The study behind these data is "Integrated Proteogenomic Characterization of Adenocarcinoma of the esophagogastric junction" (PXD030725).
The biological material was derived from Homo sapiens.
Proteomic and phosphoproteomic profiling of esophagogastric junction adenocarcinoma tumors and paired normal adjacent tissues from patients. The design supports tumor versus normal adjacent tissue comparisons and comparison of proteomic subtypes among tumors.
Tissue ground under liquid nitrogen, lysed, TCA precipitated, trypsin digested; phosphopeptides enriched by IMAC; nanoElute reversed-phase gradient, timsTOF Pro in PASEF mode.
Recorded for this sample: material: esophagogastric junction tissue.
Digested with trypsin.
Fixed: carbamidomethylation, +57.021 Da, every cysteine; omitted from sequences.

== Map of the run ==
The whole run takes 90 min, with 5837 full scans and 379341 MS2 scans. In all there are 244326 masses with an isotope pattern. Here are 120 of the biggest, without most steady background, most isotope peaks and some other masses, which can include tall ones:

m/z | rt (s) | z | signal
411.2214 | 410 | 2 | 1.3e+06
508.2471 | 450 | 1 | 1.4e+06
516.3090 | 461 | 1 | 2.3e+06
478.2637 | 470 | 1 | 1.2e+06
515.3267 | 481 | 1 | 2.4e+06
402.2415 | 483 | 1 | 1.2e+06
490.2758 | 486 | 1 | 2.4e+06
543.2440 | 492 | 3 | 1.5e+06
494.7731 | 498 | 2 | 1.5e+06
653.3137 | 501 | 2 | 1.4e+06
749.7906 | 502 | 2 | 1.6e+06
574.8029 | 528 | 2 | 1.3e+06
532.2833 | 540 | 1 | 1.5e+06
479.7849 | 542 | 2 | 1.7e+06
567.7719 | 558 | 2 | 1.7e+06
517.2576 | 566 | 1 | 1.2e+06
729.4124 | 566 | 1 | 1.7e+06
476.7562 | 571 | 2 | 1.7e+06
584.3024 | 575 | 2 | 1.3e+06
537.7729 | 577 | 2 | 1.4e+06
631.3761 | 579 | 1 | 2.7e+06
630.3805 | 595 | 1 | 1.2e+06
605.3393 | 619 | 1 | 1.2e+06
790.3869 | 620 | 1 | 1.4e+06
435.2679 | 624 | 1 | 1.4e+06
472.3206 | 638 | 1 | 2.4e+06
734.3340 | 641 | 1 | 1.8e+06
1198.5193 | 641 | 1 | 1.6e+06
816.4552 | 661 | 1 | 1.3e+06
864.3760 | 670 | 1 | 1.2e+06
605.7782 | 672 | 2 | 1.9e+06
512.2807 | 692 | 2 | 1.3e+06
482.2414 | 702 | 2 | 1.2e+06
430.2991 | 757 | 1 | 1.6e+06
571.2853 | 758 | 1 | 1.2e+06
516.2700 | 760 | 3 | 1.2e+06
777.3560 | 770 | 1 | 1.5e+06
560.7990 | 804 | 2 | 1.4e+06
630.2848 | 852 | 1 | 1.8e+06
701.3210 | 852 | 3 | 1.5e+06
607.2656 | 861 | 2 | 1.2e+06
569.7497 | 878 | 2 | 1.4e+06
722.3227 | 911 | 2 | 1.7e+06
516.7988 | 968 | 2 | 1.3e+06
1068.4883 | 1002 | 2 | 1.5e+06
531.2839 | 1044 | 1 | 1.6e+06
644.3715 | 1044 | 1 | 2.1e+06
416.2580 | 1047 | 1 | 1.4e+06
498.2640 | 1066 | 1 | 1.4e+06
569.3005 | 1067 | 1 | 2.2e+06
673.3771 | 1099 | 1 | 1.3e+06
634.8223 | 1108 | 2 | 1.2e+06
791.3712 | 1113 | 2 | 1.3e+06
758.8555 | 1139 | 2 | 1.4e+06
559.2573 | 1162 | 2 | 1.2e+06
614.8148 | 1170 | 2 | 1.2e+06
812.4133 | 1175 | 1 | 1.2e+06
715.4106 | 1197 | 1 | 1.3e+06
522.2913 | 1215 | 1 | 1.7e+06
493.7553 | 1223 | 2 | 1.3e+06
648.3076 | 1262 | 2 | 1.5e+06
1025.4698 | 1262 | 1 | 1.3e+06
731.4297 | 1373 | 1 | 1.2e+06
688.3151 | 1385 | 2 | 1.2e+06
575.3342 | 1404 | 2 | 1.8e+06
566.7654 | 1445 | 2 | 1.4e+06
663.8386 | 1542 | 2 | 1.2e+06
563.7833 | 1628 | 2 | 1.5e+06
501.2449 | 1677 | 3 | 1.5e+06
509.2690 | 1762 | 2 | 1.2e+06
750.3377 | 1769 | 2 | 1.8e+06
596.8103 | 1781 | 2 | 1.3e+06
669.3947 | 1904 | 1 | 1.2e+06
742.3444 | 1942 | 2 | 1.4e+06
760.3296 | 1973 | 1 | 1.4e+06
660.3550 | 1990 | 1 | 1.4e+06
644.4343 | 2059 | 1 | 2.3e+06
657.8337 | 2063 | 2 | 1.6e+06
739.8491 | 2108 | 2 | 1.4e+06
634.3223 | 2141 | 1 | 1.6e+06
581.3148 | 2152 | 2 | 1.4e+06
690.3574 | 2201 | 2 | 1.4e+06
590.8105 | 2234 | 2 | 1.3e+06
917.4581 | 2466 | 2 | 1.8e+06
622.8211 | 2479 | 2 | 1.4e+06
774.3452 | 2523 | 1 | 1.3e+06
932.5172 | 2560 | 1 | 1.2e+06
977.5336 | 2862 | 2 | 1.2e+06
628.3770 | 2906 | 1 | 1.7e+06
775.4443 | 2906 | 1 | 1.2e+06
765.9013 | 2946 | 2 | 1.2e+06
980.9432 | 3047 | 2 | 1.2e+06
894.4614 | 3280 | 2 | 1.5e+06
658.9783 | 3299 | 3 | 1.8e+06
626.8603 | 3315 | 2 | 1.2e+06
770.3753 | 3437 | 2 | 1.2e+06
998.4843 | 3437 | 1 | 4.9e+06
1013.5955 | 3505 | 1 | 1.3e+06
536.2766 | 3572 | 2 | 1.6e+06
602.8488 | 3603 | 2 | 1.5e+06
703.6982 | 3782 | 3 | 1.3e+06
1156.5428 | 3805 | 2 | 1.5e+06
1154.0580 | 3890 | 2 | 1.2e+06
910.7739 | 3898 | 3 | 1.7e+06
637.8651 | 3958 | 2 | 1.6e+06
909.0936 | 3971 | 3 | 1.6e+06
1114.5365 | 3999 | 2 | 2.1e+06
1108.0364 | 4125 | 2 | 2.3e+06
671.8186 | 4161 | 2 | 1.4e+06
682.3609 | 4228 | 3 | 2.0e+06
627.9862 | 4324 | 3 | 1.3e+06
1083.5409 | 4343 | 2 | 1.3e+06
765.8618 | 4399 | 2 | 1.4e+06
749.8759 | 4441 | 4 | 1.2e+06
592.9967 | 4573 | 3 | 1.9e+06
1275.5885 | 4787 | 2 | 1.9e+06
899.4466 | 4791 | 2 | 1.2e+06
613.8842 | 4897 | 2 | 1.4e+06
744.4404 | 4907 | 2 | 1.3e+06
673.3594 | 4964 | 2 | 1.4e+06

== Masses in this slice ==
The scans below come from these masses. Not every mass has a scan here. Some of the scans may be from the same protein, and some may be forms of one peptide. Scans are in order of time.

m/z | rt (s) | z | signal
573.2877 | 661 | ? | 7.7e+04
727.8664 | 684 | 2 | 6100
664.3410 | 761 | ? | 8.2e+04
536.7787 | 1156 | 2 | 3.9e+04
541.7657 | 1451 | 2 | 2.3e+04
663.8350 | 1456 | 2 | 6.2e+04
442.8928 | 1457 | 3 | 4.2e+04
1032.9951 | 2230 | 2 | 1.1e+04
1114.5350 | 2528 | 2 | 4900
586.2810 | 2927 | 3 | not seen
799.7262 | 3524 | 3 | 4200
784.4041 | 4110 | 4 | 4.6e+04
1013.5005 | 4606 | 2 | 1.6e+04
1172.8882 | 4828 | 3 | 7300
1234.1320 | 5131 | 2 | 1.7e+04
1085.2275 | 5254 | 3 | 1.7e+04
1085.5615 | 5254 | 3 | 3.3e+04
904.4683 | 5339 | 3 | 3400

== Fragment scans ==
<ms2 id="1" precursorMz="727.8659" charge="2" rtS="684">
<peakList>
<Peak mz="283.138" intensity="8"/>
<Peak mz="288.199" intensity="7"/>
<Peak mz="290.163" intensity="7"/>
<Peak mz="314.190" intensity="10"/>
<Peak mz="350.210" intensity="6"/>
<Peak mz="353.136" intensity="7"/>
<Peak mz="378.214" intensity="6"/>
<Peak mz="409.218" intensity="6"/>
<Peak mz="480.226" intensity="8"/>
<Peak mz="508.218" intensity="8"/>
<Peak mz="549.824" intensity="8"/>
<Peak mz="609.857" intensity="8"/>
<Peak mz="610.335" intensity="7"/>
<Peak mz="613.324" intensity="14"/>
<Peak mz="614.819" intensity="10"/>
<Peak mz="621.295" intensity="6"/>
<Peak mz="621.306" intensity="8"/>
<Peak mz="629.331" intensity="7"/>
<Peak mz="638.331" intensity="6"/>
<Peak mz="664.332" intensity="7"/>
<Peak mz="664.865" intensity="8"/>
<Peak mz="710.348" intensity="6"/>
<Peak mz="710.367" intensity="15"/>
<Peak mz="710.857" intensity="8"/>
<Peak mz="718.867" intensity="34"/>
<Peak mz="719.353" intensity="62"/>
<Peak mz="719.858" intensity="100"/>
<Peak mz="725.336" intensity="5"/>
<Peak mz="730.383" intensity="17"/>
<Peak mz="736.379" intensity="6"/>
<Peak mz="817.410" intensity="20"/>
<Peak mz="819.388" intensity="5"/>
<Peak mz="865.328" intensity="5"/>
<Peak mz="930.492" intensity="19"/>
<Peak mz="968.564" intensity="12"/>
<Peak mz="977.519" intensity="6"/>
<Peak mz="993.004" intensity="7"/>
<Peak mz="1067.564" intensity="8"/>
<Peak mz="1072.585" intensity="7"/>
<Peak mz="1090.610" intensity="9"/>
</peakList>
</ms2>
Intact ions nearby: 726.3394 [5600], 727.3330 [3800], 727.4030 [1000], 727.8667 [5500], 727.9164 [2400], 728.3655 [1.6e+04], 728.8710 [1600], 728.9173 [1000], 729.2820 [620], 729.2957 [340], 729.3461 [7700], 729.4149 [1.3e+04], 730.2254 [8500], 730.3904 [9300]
Peak identities:
288.199 y2 +LR
730.383 y6
817.410 y7 +S
409.218 y7++
930.492 y8 +L
1067.564 y9 +H
613.324 y11++ +AS
638.331 b6
283.138 b3-H2O
508.218 b5-NH3
621.295 b6-NH3
610.335 a6
718.867 precursor-H2O++
719.353 precursor-NH3++
719.858 precursor-NH3++ isotope
ID: QTASHLSQQADLR, 0.99
Source protein: Dolichyl-diphosphooligosaccharide--protein glycosyltransferase subunit 2 (RPN2, P04844)

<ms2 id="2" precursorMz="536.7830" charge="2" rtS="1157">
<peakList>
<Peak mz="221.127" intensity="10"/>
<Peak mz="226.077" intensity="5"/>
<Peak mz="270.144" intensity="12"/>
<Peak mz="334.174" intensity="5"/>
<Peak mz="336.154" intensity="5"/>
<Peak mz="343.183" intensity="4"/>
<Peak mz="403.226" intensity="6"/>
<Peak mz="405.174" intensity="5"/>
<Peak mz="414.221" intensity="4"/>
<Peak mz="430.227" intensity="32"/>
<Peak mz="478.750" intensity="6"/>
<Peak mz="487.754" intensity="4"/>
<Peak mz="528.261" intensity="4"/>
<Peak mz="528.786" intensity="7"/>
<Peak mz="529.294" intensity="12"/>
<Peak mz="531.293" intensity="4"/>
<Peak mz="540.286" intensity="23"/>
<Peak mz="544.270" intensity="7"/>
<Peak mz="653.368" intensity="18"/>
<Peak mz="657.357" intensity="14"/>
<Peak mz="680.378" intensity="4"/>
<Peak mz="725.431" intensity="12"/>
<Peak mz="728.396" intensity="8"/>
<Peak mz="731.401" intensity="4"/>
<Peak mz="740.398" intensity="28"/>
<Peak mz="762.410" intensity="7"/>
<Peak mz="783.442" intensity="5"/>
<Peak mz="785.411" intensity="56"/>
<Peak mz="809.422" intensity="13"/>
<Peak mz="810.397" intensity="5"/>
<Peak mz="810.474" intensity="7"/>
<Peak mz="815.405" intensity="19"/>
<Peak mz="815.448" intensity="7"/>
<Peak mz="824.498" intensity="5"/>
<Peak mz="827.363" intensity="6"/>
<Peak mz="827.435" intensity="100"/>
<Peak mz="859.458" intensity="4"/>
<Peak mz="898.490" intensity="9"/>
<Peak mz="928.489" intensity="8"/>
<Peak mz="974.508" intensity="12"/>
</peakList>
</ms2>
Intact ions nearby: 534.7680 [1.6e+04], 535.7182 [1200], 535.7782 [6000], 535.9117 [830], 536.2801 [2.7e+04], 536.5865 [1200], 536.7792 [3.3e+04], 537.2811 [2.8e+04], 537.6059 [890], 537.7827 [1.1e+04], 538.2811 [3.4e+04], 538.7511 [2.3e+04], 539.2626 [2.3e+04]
Peak identities:
430.227 y4
529.294 y5 +V
657.357 y6 +Q
728.396 y7 +A
785.411 y8 +G
898.490 y9 +L
544.270 b6
740.398 b8 +VP
270.144 b3-H2O
ID: SSLGAQVPDAK, 0.99
Source protein: Dolichyl-diphosphooligosaccharide--protein glycosyltransferase subunit 2 (RPN2, P04844)

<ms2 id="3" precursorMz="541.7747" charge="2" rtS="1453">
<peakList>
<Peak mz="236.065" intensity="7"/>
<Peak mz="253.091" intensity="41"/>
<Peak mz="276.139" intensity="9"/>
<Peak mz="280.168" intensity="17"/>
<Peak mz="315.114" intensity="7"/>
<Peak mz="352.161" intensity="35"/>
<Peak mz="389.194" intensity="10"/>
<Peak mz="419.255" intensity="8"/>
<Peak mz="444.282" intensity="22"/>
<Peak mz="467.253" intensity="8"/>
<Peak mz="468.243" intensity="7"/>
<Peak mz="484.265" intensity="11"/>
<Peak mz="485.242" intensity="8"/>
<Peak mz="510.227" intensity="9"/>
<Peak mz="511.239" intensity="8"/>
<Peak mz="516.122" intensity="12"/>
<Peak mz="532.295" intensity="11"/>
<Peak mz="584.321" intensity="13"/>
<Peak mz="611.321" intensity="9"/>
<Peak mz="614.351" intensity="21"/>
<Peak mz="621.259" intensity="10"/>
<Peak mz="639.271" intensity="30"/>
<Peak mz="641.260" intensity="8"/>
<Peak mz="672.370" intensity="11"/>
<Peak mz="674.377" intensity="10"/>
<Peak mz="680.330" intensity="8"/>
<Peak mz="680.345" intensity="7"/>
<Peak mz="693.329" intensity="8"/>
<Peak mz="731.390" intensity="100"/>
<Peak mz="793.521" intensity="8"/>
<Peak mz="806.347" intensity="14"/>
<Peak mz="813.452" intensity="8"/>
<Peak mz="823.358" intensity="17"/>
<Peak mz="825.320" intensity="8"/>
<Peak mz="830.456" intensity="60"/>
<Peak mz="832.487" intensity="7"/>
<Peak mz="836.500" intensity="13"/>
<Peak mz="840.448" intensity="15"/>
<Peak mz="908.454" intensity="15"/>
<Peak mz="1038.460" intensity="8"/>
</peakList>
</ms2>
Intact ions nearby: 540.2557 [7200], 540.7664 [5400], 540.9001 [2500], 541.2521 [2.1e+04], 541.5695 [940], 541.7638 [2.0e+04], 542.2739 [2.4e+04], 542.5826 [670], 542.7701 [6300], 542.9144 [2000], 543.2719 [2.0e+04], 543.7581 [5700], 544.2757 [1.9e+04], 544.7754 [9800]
Peak identities:
444.282 y4
674.377 y6 +TE
731.390 y7 +G
830.456 y8 +V
484.265 y9++ +H
253.091 b2 +DH
352.161 b3 +V
510.227 b5 +GT
639.271 b6 +E
823.358 b8 +PS
621.259 b6-H2O
ID: DHVGTEPSIK, 0.99
Source protein: Dolichyl-diphosphooligosaccharide--protein glycosyltransferase subunit 2 (RPN2, P04844)

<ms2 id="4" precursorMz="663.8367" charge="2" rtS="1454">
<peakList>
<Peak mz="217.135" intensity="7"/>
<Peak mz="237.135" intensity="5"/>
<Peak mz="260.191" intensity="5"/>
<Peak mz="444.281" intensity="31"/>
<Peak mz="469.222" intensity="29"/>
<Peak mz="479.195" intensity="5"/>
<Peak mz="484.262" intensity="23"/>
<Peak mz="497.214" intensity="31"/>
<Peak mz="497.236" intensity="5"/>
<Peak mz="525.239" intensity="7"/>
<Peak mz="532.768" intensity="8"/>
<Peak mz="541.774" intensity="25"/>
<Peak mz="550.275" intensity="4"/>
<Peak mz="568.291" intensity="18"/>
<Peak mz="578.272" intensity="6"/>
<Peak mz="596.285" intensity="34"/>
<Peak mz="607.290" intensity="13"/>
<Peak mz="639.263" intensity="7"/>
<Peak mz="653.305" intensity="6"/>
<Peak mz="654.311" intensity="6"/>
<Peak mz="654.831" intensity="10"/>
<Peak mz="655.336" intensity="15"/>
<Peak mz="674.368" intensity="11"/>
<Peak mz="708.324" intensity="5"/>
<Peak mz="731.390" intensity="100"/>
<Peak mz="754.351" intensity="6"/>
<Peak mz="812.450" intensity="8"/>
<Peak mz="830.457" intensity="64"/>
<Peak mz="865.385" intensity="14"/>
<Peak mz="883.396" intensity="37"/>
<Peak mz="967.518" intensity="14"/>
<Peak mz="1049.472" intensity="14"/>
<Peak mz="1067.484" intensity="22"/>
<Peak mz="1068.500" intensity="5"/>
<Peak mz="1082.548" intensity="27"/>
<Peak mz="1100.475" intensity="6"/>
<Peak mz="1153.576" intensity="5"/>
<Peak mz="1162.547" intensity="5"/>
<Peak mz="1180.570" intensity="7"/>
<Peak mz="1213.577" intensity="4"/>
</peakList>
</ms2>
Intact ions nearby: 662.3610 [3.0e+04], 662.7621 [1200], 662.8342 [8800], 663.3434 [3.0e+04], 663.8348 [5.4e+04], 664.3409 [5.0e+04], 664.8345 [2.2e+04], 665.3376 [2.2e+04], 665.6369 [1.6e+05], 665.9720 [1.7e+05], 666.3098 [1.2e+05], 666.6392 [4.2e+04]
Relative to scan 3, this peptide measures about 244.12 Da heavier. Shared peaks include scan 3's y4, y6, y7, y8 and y9++. Shifted by that mass: that scan's b2 to 497.214 (b4 here), b3 to 596.285 (b5 here), b5 to 754.351 (b7 here), b6 to 883.396 (b8 here), b8 to 1067.484 (b10 here).
Peak identities:
444.281 y4
674.368 y6 +TE
731.390 y7 +G
830.457 y8 +V
967.518 y9 +H
484.262 y9++
1082.548 y10 +D
541.774 y10++
1213.577 y11 +M
607.290 y11++
497.214 b4
596.285 b5 +V
653.305 b6 +G
754.351 b7 +T
883.396 b8 +E
1067.484 b10 +PS
1180.570 b11 +I
812.450 y8-H2O
532.768 y10-H2O++
578.272 b5-H2O
865.385 b8-H2O
1049.472 b10-H2O
525.239 b10-H2O++
1162.547 b11-H2O
217.135 a2
469.222 a4
568.291 a5
654.831 precursor-H2O++
237.135 internal HV
655.336 precursor-H2O++ isotope
ID: LMDHVGTEPSIK, 0.99
Source protein: Dolichyl-diphosphooligosaccharide--protein glycosyltransferase subunit 2 (RPN2, P04844)

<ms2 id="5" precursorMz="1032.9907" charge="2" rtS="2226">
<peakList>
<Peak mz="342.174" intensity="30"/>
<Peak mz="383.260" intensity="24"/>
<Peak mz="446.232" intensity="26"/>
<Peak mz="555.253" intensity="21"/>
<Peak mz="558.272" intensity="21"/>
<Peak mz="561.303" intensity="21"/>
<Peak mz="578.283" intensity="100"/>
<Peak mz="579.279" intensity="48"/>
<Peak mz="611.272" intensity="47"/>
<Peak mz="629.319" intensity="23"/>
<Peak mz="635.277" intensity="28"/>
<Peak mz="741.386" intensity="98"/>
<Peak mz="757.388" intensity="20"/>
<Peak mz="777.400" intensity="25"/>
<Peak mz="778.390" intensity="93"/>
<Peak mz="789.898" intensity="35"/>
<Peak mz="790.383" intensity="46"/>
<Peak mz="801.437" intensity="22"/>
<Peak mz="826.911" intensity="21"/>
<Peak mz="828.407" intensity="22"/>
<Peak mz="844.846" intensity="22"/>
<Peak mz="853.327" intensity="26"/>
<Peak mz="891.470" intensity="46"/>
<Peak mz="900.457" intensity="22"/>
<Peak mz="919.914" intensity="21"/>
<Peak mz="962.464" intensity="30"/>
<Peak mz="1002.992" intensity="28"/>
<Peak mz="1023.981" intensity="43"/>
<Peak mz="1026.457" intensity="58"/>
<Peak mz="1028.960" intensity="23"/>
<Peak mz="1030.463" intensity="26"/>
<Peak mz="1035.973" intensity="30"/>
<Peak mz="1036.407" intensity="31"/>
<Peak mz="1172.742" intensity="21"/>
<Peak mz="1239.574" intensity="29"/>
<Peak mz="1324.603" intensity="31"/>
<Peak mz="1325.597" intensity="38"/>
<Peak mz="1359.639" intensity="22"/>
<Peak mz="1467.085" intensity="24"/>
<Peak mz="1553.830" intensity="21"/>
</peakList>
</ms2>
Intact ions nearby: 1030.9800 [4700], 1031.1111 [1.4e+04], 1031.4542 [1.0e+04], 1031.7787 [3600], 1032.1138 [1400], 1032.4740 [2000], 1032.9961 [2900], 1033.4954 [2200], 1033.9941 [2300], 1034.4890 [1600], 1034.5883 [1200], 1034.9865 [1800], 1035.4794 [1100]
Peak identities:
578.283 y5
778.390 y7 +SI
891.470 y8 +I
1324.603 y12
342.174 b4
741.386 b8
828.407 b9 +S
611.272 b7-NH3
1023.981 precursor-H2O++
1325.597 y12 isotope
ID: AAQASQALSGCEISISNETK, 0.90
Source protein: Dolichyl-diphosphooligosaccharide--protein glycosyltransferase subunit 2 (RPN2, P04844)

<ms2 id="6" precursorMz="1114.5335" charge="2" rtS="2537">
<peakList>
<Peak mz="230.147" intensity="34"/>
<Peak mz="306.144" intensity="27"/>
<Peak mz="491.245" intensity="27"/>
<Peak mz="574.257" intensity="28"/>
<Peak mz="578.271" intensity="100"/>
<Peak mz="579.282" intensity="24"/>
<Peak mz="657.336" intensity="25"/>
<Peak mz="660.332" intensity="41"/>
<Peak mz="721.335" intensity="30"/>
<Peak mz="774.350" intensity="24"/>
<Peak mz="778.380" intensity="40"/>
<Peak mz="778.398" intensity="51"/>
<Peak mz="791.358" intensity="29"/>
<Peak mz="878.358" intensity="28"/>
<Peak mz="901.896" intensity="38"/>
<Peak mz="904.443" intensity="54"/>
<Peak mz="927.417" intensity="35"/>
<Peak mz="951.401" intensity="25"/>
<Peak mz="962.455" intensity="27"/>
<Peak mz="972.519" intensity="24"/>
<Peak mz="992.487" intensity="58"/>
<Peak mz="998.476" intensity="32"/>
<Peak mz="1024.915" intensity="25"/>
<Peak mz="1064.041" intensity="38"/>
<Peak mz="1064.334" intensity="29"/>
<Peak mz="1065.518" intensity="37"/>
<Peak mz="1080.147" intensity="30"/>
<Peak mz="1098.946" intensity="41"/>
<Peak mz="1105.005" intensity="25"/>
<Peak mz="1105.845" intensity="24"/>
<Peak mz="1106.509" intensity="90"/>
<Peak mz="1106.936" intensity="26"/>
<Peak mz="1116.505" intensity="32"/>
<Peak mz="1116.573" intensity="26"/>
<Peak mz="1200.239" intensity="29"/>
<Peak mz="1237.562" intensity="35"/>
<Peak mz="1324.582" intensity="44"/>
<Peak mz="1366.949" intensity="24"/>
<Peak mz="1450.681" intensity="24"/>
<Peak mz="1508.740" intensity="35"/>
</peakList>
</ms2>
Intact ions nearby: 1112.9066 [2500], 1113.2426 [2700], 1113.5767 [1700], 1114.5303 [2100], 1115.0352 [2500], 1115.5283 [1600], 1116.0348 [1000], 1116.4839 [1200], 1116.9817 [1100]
Compared with scan 5, the neutral mass is about 163.09 Da heavier. Recurring here: scan 5's y5, y7 and y12.
Peak identities:
491.245 y4
578.271 y5 +S
778.398 y7 +SI
1237.562 y11
1324.582 y12 +S
1508.740 y14 +AL
306.144 b3 +YAA
791.358 b8
904.443 b9 +L
1450.681 b14
230.147 y2-H2O
574.257 b6-H2O
774.350 b8-NH3
ID: YAAQASQALSGCEISISNETK, 0.90
Source protein: Dolichyl-diphosphooligosaccharide--protein glycosyltransferase subunit 2 (RPN2, P04844)

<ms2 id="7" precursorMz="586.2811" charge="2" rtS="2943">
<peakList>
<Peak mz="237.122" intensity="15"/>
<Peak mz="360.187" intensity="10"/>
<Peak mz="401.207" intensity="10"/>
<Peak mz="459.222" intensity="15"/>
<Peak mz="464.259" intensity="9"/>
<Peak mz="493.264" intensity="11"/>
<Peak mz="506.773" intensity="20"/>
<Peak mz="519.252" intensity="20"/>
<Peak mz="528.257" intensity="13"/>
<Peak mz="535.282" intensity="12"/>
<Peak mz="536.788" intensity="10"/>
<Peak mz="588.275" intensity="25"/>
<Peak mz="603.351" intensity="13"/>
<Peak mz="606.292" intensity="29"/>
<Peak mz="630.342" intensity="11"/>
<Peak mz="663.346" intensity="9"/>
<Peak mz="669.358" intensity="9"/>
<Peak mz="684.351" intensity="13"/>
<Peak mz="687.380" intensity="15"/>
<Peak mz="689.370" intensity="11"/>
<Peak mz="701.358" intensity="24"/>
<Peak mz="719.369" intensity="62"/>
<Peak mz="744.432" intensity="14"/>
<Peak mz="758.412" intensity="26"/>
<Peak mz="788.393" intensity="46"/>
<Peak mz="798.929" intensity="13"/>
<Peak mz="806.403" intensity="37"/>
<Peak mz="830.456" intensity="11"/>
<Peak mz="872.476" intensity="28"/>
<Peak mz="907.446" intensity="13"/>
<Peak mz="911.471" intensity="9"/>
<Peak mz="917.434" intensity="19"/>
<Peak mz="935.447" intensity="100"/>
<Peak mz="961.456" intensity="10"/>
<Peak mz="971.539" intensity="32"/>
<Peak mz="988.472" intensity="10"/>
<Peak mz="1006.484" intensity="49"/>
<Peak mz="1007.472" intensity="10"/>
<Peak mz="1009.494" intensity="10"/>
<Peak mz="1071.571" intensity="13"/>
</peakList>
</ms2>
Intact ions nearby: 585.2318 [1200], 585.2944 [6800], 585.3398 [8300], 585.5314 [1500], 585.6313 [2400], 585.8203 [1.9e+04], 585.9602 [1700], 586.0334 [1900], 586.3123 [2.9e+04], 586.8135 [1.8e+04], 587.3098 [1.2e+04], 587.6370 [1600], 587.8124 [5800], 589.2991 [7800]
Peak identities:
237.122 y2 +AF
519.252 b4
606.292 b5 +S
719.369 b6 +L
360.187 b6++
806.403 b7 +S
935.447 b8 +E
1006.484 b9 +A
588.275 b5-H2O
701.358 b6-H2O
788.393 b7-H2O
917.434 b8-H2O
459.222 b8-H2O++
988.472 b9-H2O
907.446 a8
ID: KNFESLSEAF, 0.99
Source protein: Dolichyl-diphosphooligosaccharide--protein glycosyltransferase subunit 2 (RPN2, P04844)

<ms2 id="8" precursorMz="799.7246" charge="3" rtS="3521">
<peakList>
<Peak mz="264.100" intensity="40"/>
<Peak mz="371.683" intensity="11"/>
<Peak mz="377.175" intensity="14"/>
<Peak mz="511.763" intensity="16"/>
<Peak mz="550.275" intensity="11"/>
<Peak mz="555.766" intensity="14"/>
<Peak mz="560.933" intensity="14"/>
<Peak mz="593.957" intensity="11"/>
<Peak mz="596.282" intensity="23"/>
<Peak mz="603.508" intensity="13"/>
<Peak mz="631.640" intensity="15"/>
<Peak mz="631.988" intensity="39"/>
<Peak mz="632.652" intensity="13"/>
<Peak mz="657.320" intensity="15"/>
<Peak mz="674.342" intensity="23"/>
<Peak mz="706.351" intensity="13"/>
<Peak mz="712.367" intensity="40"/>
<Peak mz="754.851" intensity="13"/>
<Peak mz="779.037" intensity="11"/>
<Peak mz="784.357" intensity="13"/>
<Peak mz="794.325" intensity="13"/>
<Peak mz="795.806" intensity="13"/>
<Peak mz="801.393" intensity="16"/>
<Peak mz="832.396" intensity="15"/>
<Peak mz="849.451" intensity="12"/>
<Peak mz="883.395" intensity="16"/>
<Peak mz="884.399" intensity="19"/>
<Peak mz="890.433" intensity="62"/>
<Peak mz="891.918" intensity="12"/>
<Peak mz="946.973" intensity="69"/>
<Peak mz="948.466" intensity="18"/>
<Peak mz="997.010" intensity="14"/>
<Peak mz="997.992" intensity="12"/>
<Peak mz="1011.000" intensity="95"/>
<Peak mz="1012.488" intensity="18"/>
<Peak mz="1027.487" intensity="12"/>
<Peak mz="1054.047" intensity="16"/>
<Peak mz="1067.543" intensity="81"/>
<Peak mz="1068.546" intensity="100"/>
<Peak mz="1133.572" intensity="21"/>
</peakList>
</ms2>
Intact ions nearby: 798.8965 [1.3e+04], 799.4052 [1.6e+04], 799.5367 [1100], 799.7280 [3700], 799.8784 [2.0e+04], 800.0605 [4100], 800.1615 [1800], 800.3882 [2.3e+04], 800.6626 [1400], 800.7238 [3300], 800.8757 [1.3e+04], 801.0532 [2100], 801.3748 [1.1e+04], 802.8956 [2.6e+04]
Peak identities:
264.100 y2 +MN
596.282 b5
883.395 b8 +GTE
890.433 b16++
946.973 b17++ +I
1011.000 b18++ +Q
1067.543 b19++ +L
ID: LMDHVGTEPSIKEDQVIQLMN, 0.90
Source protein: Dolichyl-diphosphooligosaccharide--protein glycosyltransferase subunit 2 (RPN2, P04844)

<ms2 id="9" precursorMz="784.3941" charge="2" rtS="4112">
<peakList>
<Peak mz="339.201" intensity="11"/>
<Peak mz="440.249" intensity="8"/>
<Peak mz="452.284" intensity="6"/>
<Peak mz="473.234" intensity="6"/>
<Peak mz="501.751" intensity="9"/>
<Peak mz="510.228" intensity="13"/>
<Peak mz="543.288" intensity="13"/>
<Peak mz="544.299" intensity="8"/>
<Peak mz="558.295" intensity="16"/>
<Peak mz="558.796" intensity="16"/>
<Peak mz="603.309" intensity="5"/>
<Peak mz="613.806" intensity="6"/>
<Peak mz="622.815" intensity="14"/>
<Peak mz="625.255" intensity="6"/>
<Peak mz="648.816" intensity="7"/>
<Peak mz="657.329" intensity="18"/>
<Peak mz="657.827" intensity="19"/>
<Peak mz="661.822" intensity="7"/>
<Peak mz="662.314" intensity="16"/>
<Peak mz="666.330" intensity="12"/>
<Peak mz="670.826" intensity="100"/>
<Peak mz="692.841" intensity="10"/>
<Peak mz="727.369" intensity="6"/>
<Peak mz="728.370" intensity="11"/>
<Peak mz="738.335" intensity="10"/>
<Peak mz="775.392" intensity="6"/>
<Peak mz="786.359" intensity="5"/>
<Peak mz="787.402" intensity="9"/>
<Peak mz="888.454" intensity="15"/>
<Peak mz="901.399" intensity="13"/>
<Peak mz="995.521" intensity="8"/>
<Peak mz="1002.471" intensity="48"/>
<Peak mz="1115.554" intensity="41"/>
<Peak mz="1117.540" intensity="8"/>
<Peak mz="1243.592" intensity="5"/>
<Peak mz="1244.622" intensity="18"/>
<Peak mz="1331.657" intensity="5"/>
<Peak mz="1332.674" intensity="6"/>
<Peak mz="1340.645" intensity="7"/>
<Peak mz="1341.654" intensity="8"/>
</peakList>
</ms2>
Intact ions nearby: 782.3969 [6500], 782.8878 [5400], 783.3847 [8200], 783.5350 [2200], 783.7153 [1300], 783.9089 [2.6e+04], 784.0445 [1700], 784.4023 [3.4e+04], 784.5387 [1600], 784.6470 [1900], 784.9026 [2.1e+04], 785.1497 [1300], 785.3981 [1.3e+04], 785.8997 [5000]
Peak identities:
648.816 y11++
543.288 b5
787.402 b7 +PF
888.454 b8 +T
501.751 b9++ +N
558.295 b10++ +L
1244.622 b11 +E
622.815 b11++
1331.657 b12 +S
666.330 b12++
662.314 y6-H2O
613.806 b11-H2O++
657.329 b12-H2O++
692.841 b13-H2O++
775.392 precursor-H2O++
558.796 b10++ isotope
657.827 b12-H2O++ isotope
ID: ASLDRPFTNLESAF, 0.99
Source protein: Dolichyl-diphosphooligosaccharide--protein glycosyltransferase subunit 2 (RPN2, P04844)

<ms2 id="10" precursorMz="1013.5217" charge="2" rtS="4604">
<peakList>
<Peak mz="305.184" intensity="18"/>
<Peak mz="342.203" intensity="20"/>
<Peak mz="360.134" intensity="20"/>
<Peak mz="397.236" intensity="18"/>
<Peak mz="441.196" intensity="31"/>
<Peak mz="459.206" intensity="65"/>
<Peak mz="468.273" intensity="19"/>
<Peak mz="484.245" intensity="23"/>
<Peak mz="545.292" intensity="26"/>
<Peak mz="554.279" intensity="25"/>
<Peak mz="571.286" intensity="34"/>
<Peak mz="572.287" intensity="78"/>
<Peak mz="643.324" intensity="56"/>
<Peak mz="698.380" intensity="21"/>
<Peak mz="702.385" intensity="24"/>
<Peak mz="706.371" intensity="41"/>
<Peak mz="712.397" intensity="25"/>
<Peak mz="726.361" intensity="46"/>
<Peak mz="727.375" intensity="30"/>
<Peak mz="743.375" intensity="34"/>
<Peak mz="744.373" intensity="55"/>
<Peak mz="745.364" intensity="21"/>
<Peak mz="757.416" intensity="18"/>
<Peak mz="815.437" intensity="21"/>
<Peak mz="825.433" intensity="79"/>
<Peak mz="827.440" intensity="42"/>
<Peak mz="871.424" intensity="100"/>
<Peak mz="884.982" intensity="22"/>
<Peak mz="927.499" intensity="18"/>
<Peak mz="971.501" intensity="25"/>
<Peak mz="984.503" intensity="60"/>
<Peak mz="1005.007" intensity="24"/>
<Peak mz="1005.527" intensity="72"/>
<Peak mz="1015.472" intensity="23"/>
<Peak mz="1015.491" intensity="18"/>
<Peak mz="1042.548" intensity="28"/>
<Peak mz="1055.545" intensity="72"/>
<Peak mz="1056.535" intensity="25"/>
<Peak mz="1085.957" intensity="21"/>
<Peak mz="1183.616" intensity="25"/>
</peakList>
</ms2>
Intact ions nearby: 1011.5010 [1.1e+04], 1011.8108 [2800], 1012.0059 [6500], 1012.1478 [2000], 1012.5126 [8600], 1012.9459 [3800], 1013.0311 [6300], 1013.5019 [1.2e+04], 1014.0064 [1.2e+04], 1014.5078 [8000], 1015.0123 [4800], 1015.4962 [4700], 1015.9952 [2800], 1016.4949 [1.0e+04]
Peak identities:
484.245 y4
571.286 y5 +S
743.375 y7 +TA
871.424 y8 +Q
984.503 y9 +L
1055.545 y10 +A
1183.616 y11 +Q
360.134 b3 +EET
459.206 b4 +V
572.287 b5 +L
643.324 b6 +A
744.373 b7 +T
971.501 b9 +VQ
1042.548 b10 +A
441.196 b4-H2O
554.279 b5-H2O
726.361 b7-H2O
825.433 b8-H2O
1005.007 precursor-NH3++
ID: EETVLATVQALQTASHLSQ, 0.99
Source protein: Dolichyl-diphosphooligosaccharide--protein glycosyltransferase subunit 2 (RPN2, P04844)

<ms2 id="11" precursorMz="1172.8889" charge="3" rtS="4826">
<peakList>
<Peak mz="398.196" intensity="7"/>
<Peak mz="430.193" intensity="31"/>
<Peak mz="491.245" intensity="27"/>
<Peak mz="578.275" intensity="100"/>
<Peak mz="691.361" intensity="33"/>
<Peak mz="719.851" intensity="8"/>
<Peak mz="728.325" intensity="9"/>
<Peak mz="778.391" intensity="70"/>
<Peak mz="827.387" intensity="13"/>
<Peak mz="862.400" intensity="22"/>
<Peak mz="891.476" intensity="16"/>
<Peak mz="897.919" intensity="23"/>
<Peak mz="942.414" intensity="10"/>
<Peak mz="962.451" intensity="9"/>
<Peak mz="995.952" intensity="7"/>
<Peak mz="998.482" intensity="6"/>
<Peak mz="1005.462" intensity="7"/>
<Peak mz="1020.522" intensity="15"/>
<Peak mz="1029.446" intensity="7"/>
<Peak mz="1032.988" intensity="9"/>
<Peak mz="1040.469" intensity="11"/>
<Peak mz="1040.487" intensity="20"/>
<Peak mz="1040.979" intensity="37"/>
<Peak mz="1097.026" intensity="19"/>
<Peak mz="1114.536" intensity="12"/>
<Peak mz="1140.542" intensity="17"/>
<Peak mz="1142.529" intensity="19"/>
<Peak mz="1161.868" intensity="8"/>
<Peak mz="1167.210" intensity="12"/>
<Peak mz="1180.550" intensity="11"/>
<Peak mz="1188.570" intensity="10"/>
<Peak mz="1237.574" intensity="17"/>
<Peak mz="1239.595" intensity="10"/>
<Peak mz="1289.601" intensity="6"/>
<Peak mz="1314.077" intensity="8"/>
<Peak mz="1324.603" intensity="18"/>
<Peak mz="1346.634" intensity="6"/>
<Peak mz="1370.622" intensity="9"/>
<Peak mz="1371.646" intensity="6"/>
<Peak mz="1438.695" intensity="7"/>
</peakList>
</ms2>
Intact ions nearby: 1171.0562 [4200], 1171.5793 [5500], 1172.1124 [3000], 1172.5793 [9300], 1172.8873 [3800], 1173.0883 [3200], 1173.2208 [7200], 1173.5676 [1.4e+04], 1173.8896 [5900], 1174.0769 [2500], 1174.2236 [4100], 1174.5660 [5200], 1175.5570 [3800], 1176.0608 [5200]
Compared with scan 6, this peptide measures about 1288.59 Da heavier. Shared peaks include scan 6's y4, y5, y7, y11 and y12.
Peak identities:
491.245 y4
578.275 y5 +S
691.361 y6 +I
778.391 y7 +S
891.476 y8 +I
1020.522 y9 +E
1180.550 y10 +C
1237.574 y11 +G
1324.603 y12 +S
897.919 y17++
1032.988 y20++ +AAQ
1114.536 y21++ +Y
430.193 b4
728.325 b7 +PSN
827.387 b8 +V
942.414 b9 +D
1029.446 b10 +S
1142.529 b11 +L
1289.601 b12 +F
1167.210 precursor-NH3+++
ID: SNLDPSNVDSLFYAAQASQALSGCEISISNETK, 0.99
Source protein: Dolichyl-diphosphooligosaccharide--protein glycosyltransferase subunit 2 (RPN2, P04844)

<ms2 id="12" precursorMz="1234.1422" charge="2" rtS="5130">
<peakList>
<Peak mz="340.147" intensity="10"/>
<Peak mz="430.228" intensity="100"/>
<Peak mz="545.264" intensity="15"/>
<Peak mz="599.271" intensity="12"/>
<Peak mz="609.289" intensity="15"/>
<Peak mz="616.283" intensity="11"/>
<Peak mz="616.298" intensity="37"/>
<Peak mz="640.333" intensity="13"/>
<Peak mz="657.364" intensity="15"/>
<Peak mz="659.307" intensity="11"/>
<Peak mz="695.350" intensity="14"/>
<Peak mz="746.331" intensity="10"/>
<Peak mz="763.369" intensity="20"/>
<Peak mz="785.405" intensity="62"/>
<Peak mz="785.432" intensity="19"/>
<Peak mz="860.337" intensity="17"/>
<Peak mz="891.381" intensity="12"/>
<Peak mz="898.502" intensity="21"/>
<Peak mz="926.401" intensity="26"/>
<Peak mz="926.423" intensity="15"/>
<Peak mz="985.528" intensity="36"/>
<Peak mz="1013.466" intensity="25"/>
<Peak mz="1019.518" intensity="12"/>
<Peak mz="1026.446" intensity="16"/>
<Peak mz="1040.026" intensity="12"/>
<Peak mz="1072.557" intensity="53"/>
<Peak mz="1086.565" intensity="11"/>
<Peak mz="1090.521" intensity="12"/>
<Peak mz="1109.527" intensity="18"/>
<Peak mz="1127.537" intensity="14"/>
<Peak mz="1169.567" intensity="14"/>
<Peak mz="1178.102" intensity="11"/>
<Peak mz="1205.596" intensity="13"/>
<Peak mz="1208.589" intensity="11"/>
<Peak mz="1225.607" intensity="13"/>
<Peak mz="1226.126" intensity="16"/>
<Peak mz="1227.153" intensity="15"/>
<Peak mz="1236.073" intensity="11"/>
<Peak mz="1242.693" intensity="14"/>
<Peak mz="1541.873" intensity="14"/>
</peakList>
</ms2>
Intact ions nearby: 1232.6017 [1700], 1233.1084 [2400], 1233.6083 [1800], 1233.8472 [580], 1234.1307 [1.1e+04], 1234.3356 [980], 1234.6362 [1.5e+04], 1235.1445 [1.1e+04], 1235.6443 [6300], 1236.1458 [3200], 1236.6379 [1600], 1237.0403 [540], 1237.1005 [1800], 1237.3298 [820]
Compared with scan 2, this peptide measures about 1394.72 Da heavier. The peaks in common include scan 2's y4, y6, y8 and y9.
Peak identities:
430.228 y4
657.364 y6 +QV
785.405 y8 +GA
898.502 y9 +L
985.528 y10 +S
1072.557 y11 +S
1242.693 y13 +GL
1541.873 y16 +SIV
545.264 b5
616.298 b6 +A
763.369 b7 +F
926.423 b8 +Y
1013.466 b9 +S
1225.607 b11 +IV
640.333 y6-NH3
599.271 b6-NH3
746.331 b7-NH3
1109.527 b10-NH3
1208.589 b11-NH3
ID: TNLESAFYSIVGLSSLGAQVPDAK, 0.99
Source protein: Dolichyl-diphosphooligosaccharide--protein glycosyltransferase subunit 2 (RPN2, P04844)

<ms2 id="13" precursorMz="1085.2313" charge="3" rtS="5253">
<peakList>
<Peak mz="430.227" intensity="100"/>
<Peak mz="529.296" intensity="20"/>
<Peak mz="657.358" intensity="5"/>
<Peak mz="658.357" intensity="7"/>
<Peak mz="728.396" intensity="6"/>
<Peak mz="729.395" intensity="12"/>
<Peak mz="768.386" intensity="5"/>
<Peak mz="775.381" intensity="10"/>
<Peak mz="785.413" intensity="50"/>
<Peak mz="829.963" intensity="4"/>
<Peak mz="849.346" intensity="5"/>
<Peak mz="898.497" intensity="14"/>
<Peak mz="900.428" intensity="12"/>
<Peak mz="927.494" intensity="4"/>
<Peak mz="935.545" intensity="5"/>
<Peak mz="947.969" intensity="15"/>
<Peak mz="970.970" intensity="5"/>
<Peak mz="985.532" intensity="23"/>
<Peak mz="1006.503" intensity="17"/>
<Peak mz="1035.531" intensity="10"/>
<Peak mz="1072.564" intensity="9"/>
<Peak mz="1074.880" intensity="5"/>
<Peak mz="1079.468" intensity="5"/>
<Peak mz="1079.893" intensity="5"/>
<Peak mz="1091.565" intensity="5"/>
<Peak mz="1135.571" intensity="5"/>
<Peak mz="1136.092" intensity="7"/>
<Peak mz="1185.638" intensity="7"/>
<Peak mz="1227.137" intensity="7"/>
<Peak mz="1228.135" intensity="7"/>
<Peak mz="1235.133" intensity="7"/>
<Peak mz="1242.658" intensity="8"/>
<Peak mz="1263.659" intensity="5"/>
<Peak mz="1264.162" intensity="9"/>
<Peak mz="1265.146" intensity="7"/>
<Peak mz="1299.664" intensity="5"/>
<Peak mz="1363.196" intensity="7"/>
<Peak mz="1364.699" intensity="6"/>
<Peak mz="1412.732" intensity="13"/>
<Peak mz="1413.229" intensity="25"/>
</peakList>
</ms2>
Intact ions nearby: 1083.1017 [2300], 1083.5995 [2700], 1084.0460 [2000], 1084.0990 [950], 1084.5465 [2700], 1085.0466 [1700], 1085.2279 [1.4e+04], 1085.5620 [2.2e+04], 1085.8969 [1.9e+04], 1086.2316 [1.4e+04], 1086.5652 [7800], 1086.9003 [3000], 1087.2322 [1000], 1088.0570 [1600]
Against scan 12, this peptide measures about 786.40 Da heavier. The peaks in common include scan 12's y4, y6, y8, y9, y10 and y11.
Peak identities:
430.227 y4
529.296 y5 +V
657.358 y6 +Q
728.396 y7 +A
785.413 y8 +G
898.497 y9 +L
985.532 y10 +S
1072.564 y11 +S
1185.638 y12 +L
1242.658 y13 +G
775.381 b14++
900.428 b16++ +YS
1006.503 b18++ +IV
1091.565 b20++ +GL
1235.133 b23++ +SSL
1263.659 b24++ +G
1363.196 b26++ +AQ
1412.732 b27++ +V
768.386 y8-NH3
947.969 b17-H2O++
1264.162 b24++ isotope
1413.229 b27++ isotope
ID: ASLDRPFTNLESAFYSIVGLSSLGAQVPDAK, 0.90
Source protein: Dolichyl-diphosphooligosaccharide--protein glycosyltransferase subunit 2 (RPN2, P04844)

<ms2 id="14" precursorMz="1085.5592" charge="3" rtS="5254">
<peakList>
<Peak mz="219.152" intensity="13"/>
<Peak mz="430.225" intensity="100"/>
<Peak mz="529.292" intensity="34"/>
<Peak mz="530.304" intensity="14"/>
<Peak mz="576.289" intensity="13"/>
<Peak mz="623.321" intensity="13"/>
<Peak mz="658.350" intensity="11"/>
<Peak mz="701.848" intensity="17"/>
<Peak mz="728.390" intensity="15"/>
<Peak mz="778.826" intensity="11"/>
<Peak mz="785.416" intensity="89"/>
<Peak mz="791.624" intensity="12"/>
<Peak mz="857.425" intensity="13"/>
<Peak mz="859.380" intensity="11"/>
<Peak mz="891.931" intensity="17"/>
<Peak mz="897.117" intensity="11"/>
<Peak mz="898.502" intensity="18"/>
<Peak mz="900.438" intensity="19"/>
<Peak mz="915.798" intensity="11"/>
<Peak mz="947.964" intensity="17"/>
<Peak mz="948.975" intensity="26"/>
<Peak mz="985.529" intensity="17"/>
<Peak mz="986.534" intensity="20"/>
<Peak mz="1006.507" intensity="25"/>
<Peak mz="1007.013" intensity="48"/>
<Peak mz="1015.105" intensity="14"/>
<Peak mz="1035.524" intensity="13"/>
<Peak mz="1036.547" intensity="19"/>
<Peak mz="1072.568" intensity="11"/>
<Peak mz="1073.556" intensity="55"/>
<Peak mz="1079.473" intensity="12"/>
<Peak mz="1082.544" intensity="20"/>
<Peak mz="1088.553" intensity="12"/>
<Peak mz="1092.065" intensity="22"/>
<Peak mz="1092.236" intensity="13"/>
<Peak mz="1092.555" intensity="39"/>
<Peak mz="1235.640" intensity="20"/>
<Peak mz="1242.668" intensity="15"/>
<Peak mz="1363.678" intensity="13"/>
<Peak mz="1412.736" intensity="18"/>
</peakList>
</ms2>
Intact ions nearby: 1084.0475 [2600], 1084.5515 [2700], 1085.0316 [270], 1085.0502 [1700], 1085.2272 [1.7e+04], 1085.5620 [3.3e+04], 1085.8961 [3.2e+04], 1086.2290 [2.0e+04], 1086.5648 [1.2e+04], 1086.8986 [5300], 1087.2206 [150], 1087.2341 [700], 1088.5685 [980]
Peak identities:
430.225 y4
529.292 y5 +V
728.390 y7 +AQ
785.416 y8 +G
898.502 y9 +L
985.529 y10 +S
1072.568 y11 +S
1242.668 y13 +GL
701.848 b13++
900.438 b16++ +FYS
1006.507 b18++ +IV
1412.736 b27++
623.321 b6-NH3
891.931 b16-NH3++
947.964 b17-H2O++
1082.544 b20-H2O++
986.534 y10 isotope
1007.013 b18++ isotope
ID: ASLDRPFTNLESAFYSIVGLSSLGAQVPDAK picked at isotope +1, 0.75 / ASLDRPFTN[+0.9840]LESAFYSIVGLSSLGAQVPDAK, 0.10
Source protein: Dolichyl-diphosphooligosaccharide--protein glycosyltransferase subunit 2 (RPN2, P04844)

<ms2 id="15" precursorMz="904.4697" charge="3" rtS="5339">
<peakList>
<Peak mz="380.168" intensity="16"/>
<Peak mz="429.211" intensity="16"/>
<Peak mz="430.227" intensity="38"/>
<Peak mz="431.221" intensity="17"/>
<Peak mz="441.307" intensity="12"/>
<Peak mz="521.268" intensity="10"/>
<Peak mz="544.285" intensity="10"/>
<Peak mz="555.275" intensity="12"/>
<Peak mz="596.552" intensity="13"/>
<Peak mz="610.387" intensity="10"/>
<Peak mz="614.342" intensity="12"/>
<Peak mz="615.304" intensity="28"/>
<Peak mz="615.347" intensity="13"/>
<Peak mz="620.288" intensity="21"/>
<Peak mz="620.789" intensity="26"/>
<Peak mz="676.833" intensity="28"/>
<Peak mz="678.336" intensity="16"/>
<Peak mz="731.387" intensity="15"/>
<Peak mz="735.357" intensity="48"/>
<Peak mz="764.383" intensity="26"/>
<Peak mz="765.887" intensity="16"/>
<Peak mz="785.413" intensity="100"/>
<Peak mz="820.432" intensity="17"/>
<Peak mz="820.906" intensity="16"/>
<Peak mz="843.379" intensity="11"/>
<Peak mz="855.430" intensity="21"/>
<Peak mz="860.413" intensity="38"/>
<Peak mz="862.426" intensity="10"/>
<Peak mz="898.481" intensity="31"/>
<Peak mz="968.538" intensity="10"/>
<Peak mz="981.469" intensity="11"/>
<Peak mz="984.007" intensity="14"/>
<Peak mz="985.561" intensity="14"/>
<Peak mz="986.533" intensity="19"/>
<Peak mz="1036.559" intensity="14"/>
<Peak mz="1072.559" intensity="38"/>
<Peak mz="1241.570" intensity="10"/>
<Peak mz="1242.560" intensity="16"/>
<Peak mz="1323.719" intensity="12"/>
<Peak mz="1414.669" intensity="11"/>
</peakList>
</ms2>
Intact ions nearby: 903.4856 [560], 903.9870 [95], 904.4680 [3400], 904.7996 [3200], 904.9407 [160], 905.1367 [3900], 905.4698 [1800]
Against scan 12, the neutral mass is about 244.12 Da heavier. Shared peaks include that scan's y4, y8 and y11. Moved by the same mass: that scan's b6 to 860.413 (b8 here).
Peak identities:
430.227 y4
785.413 y8
1072.559 y11 +SSL
860.413 b8
1323.719 y14-H2O
843.379 b8-NH3
ID: PFTNLESAFYSIVGLSSLGAQVPDAK, 0.60
Source protein: Dolichyl-diphosphooligosaccharide--protein glycosyltransferase subunit 2 (RPN2, P04844), if the peptide is right

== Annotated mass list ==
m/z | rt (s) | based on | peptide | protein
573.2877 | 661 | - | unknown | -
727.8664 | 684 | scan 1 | QTASHLSQQADLR | RPN2
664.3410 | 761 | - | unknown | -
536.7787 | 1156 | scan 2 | SSLGAQVPDAK | RPN2
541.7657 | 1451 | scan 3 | DHVGTEPSIK | RPN2
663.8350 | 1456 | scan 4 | LMDHVGTEPSIK | RPN2
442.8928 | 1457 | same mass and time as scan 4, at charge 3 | LMDHVGTEPSIK | RPN2
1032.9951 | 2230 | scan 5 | AAQASQALSGCEISISNETK | RPN2
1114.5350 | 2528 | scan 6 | YAAQASQALSGCEISISNETK | RPN2
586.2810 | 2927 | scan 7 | KNFESLSEAF | RPN2
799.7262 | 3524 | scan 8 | LMDHVGTEPSIKEDQVIQLMN | RPN2
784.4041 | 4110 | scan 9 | ASLDRPFTNLESAF | RPN2
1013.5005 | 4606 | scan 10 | EETVLATVQALQTASHLSQ | RPN2
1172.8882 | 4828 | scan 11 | SNLDPSNVDSLFYAAQASQALSGCEISISNETK | RPN2
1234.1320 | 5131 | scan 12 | TNLESAFYSIVGLSSLGAQVPDAK | RPN2
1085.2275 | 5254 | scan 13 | ASLDRPFTNLESAFYSIVGLSSLGAQVPDAK | RPN2
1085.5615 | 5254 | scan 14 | ASLDRPFTNLESAFYSIVGLSSLGAQVPDAK picked at isotope +1 (uncertain) | RPN2
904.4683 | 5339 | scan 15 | PFTNLESAFYSIVGLSSLGAQVPDAK (uncertain) | RPN2, if the peptide is right

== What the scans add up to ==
- Scans 1, 2, 3, 4, 5, 6, 7, 8, 9, 10, 11, 12, 13 and 14: 13 peptides of Dolichyl-diphosphooligosaccharide--protein glycosyltransferase subunit 2 (RPN2, P04844). These scans cover residues 39-69, 77-109, 155-178, 218-238 and 244-253 of its 631 residues. Scan 15 may belong here too.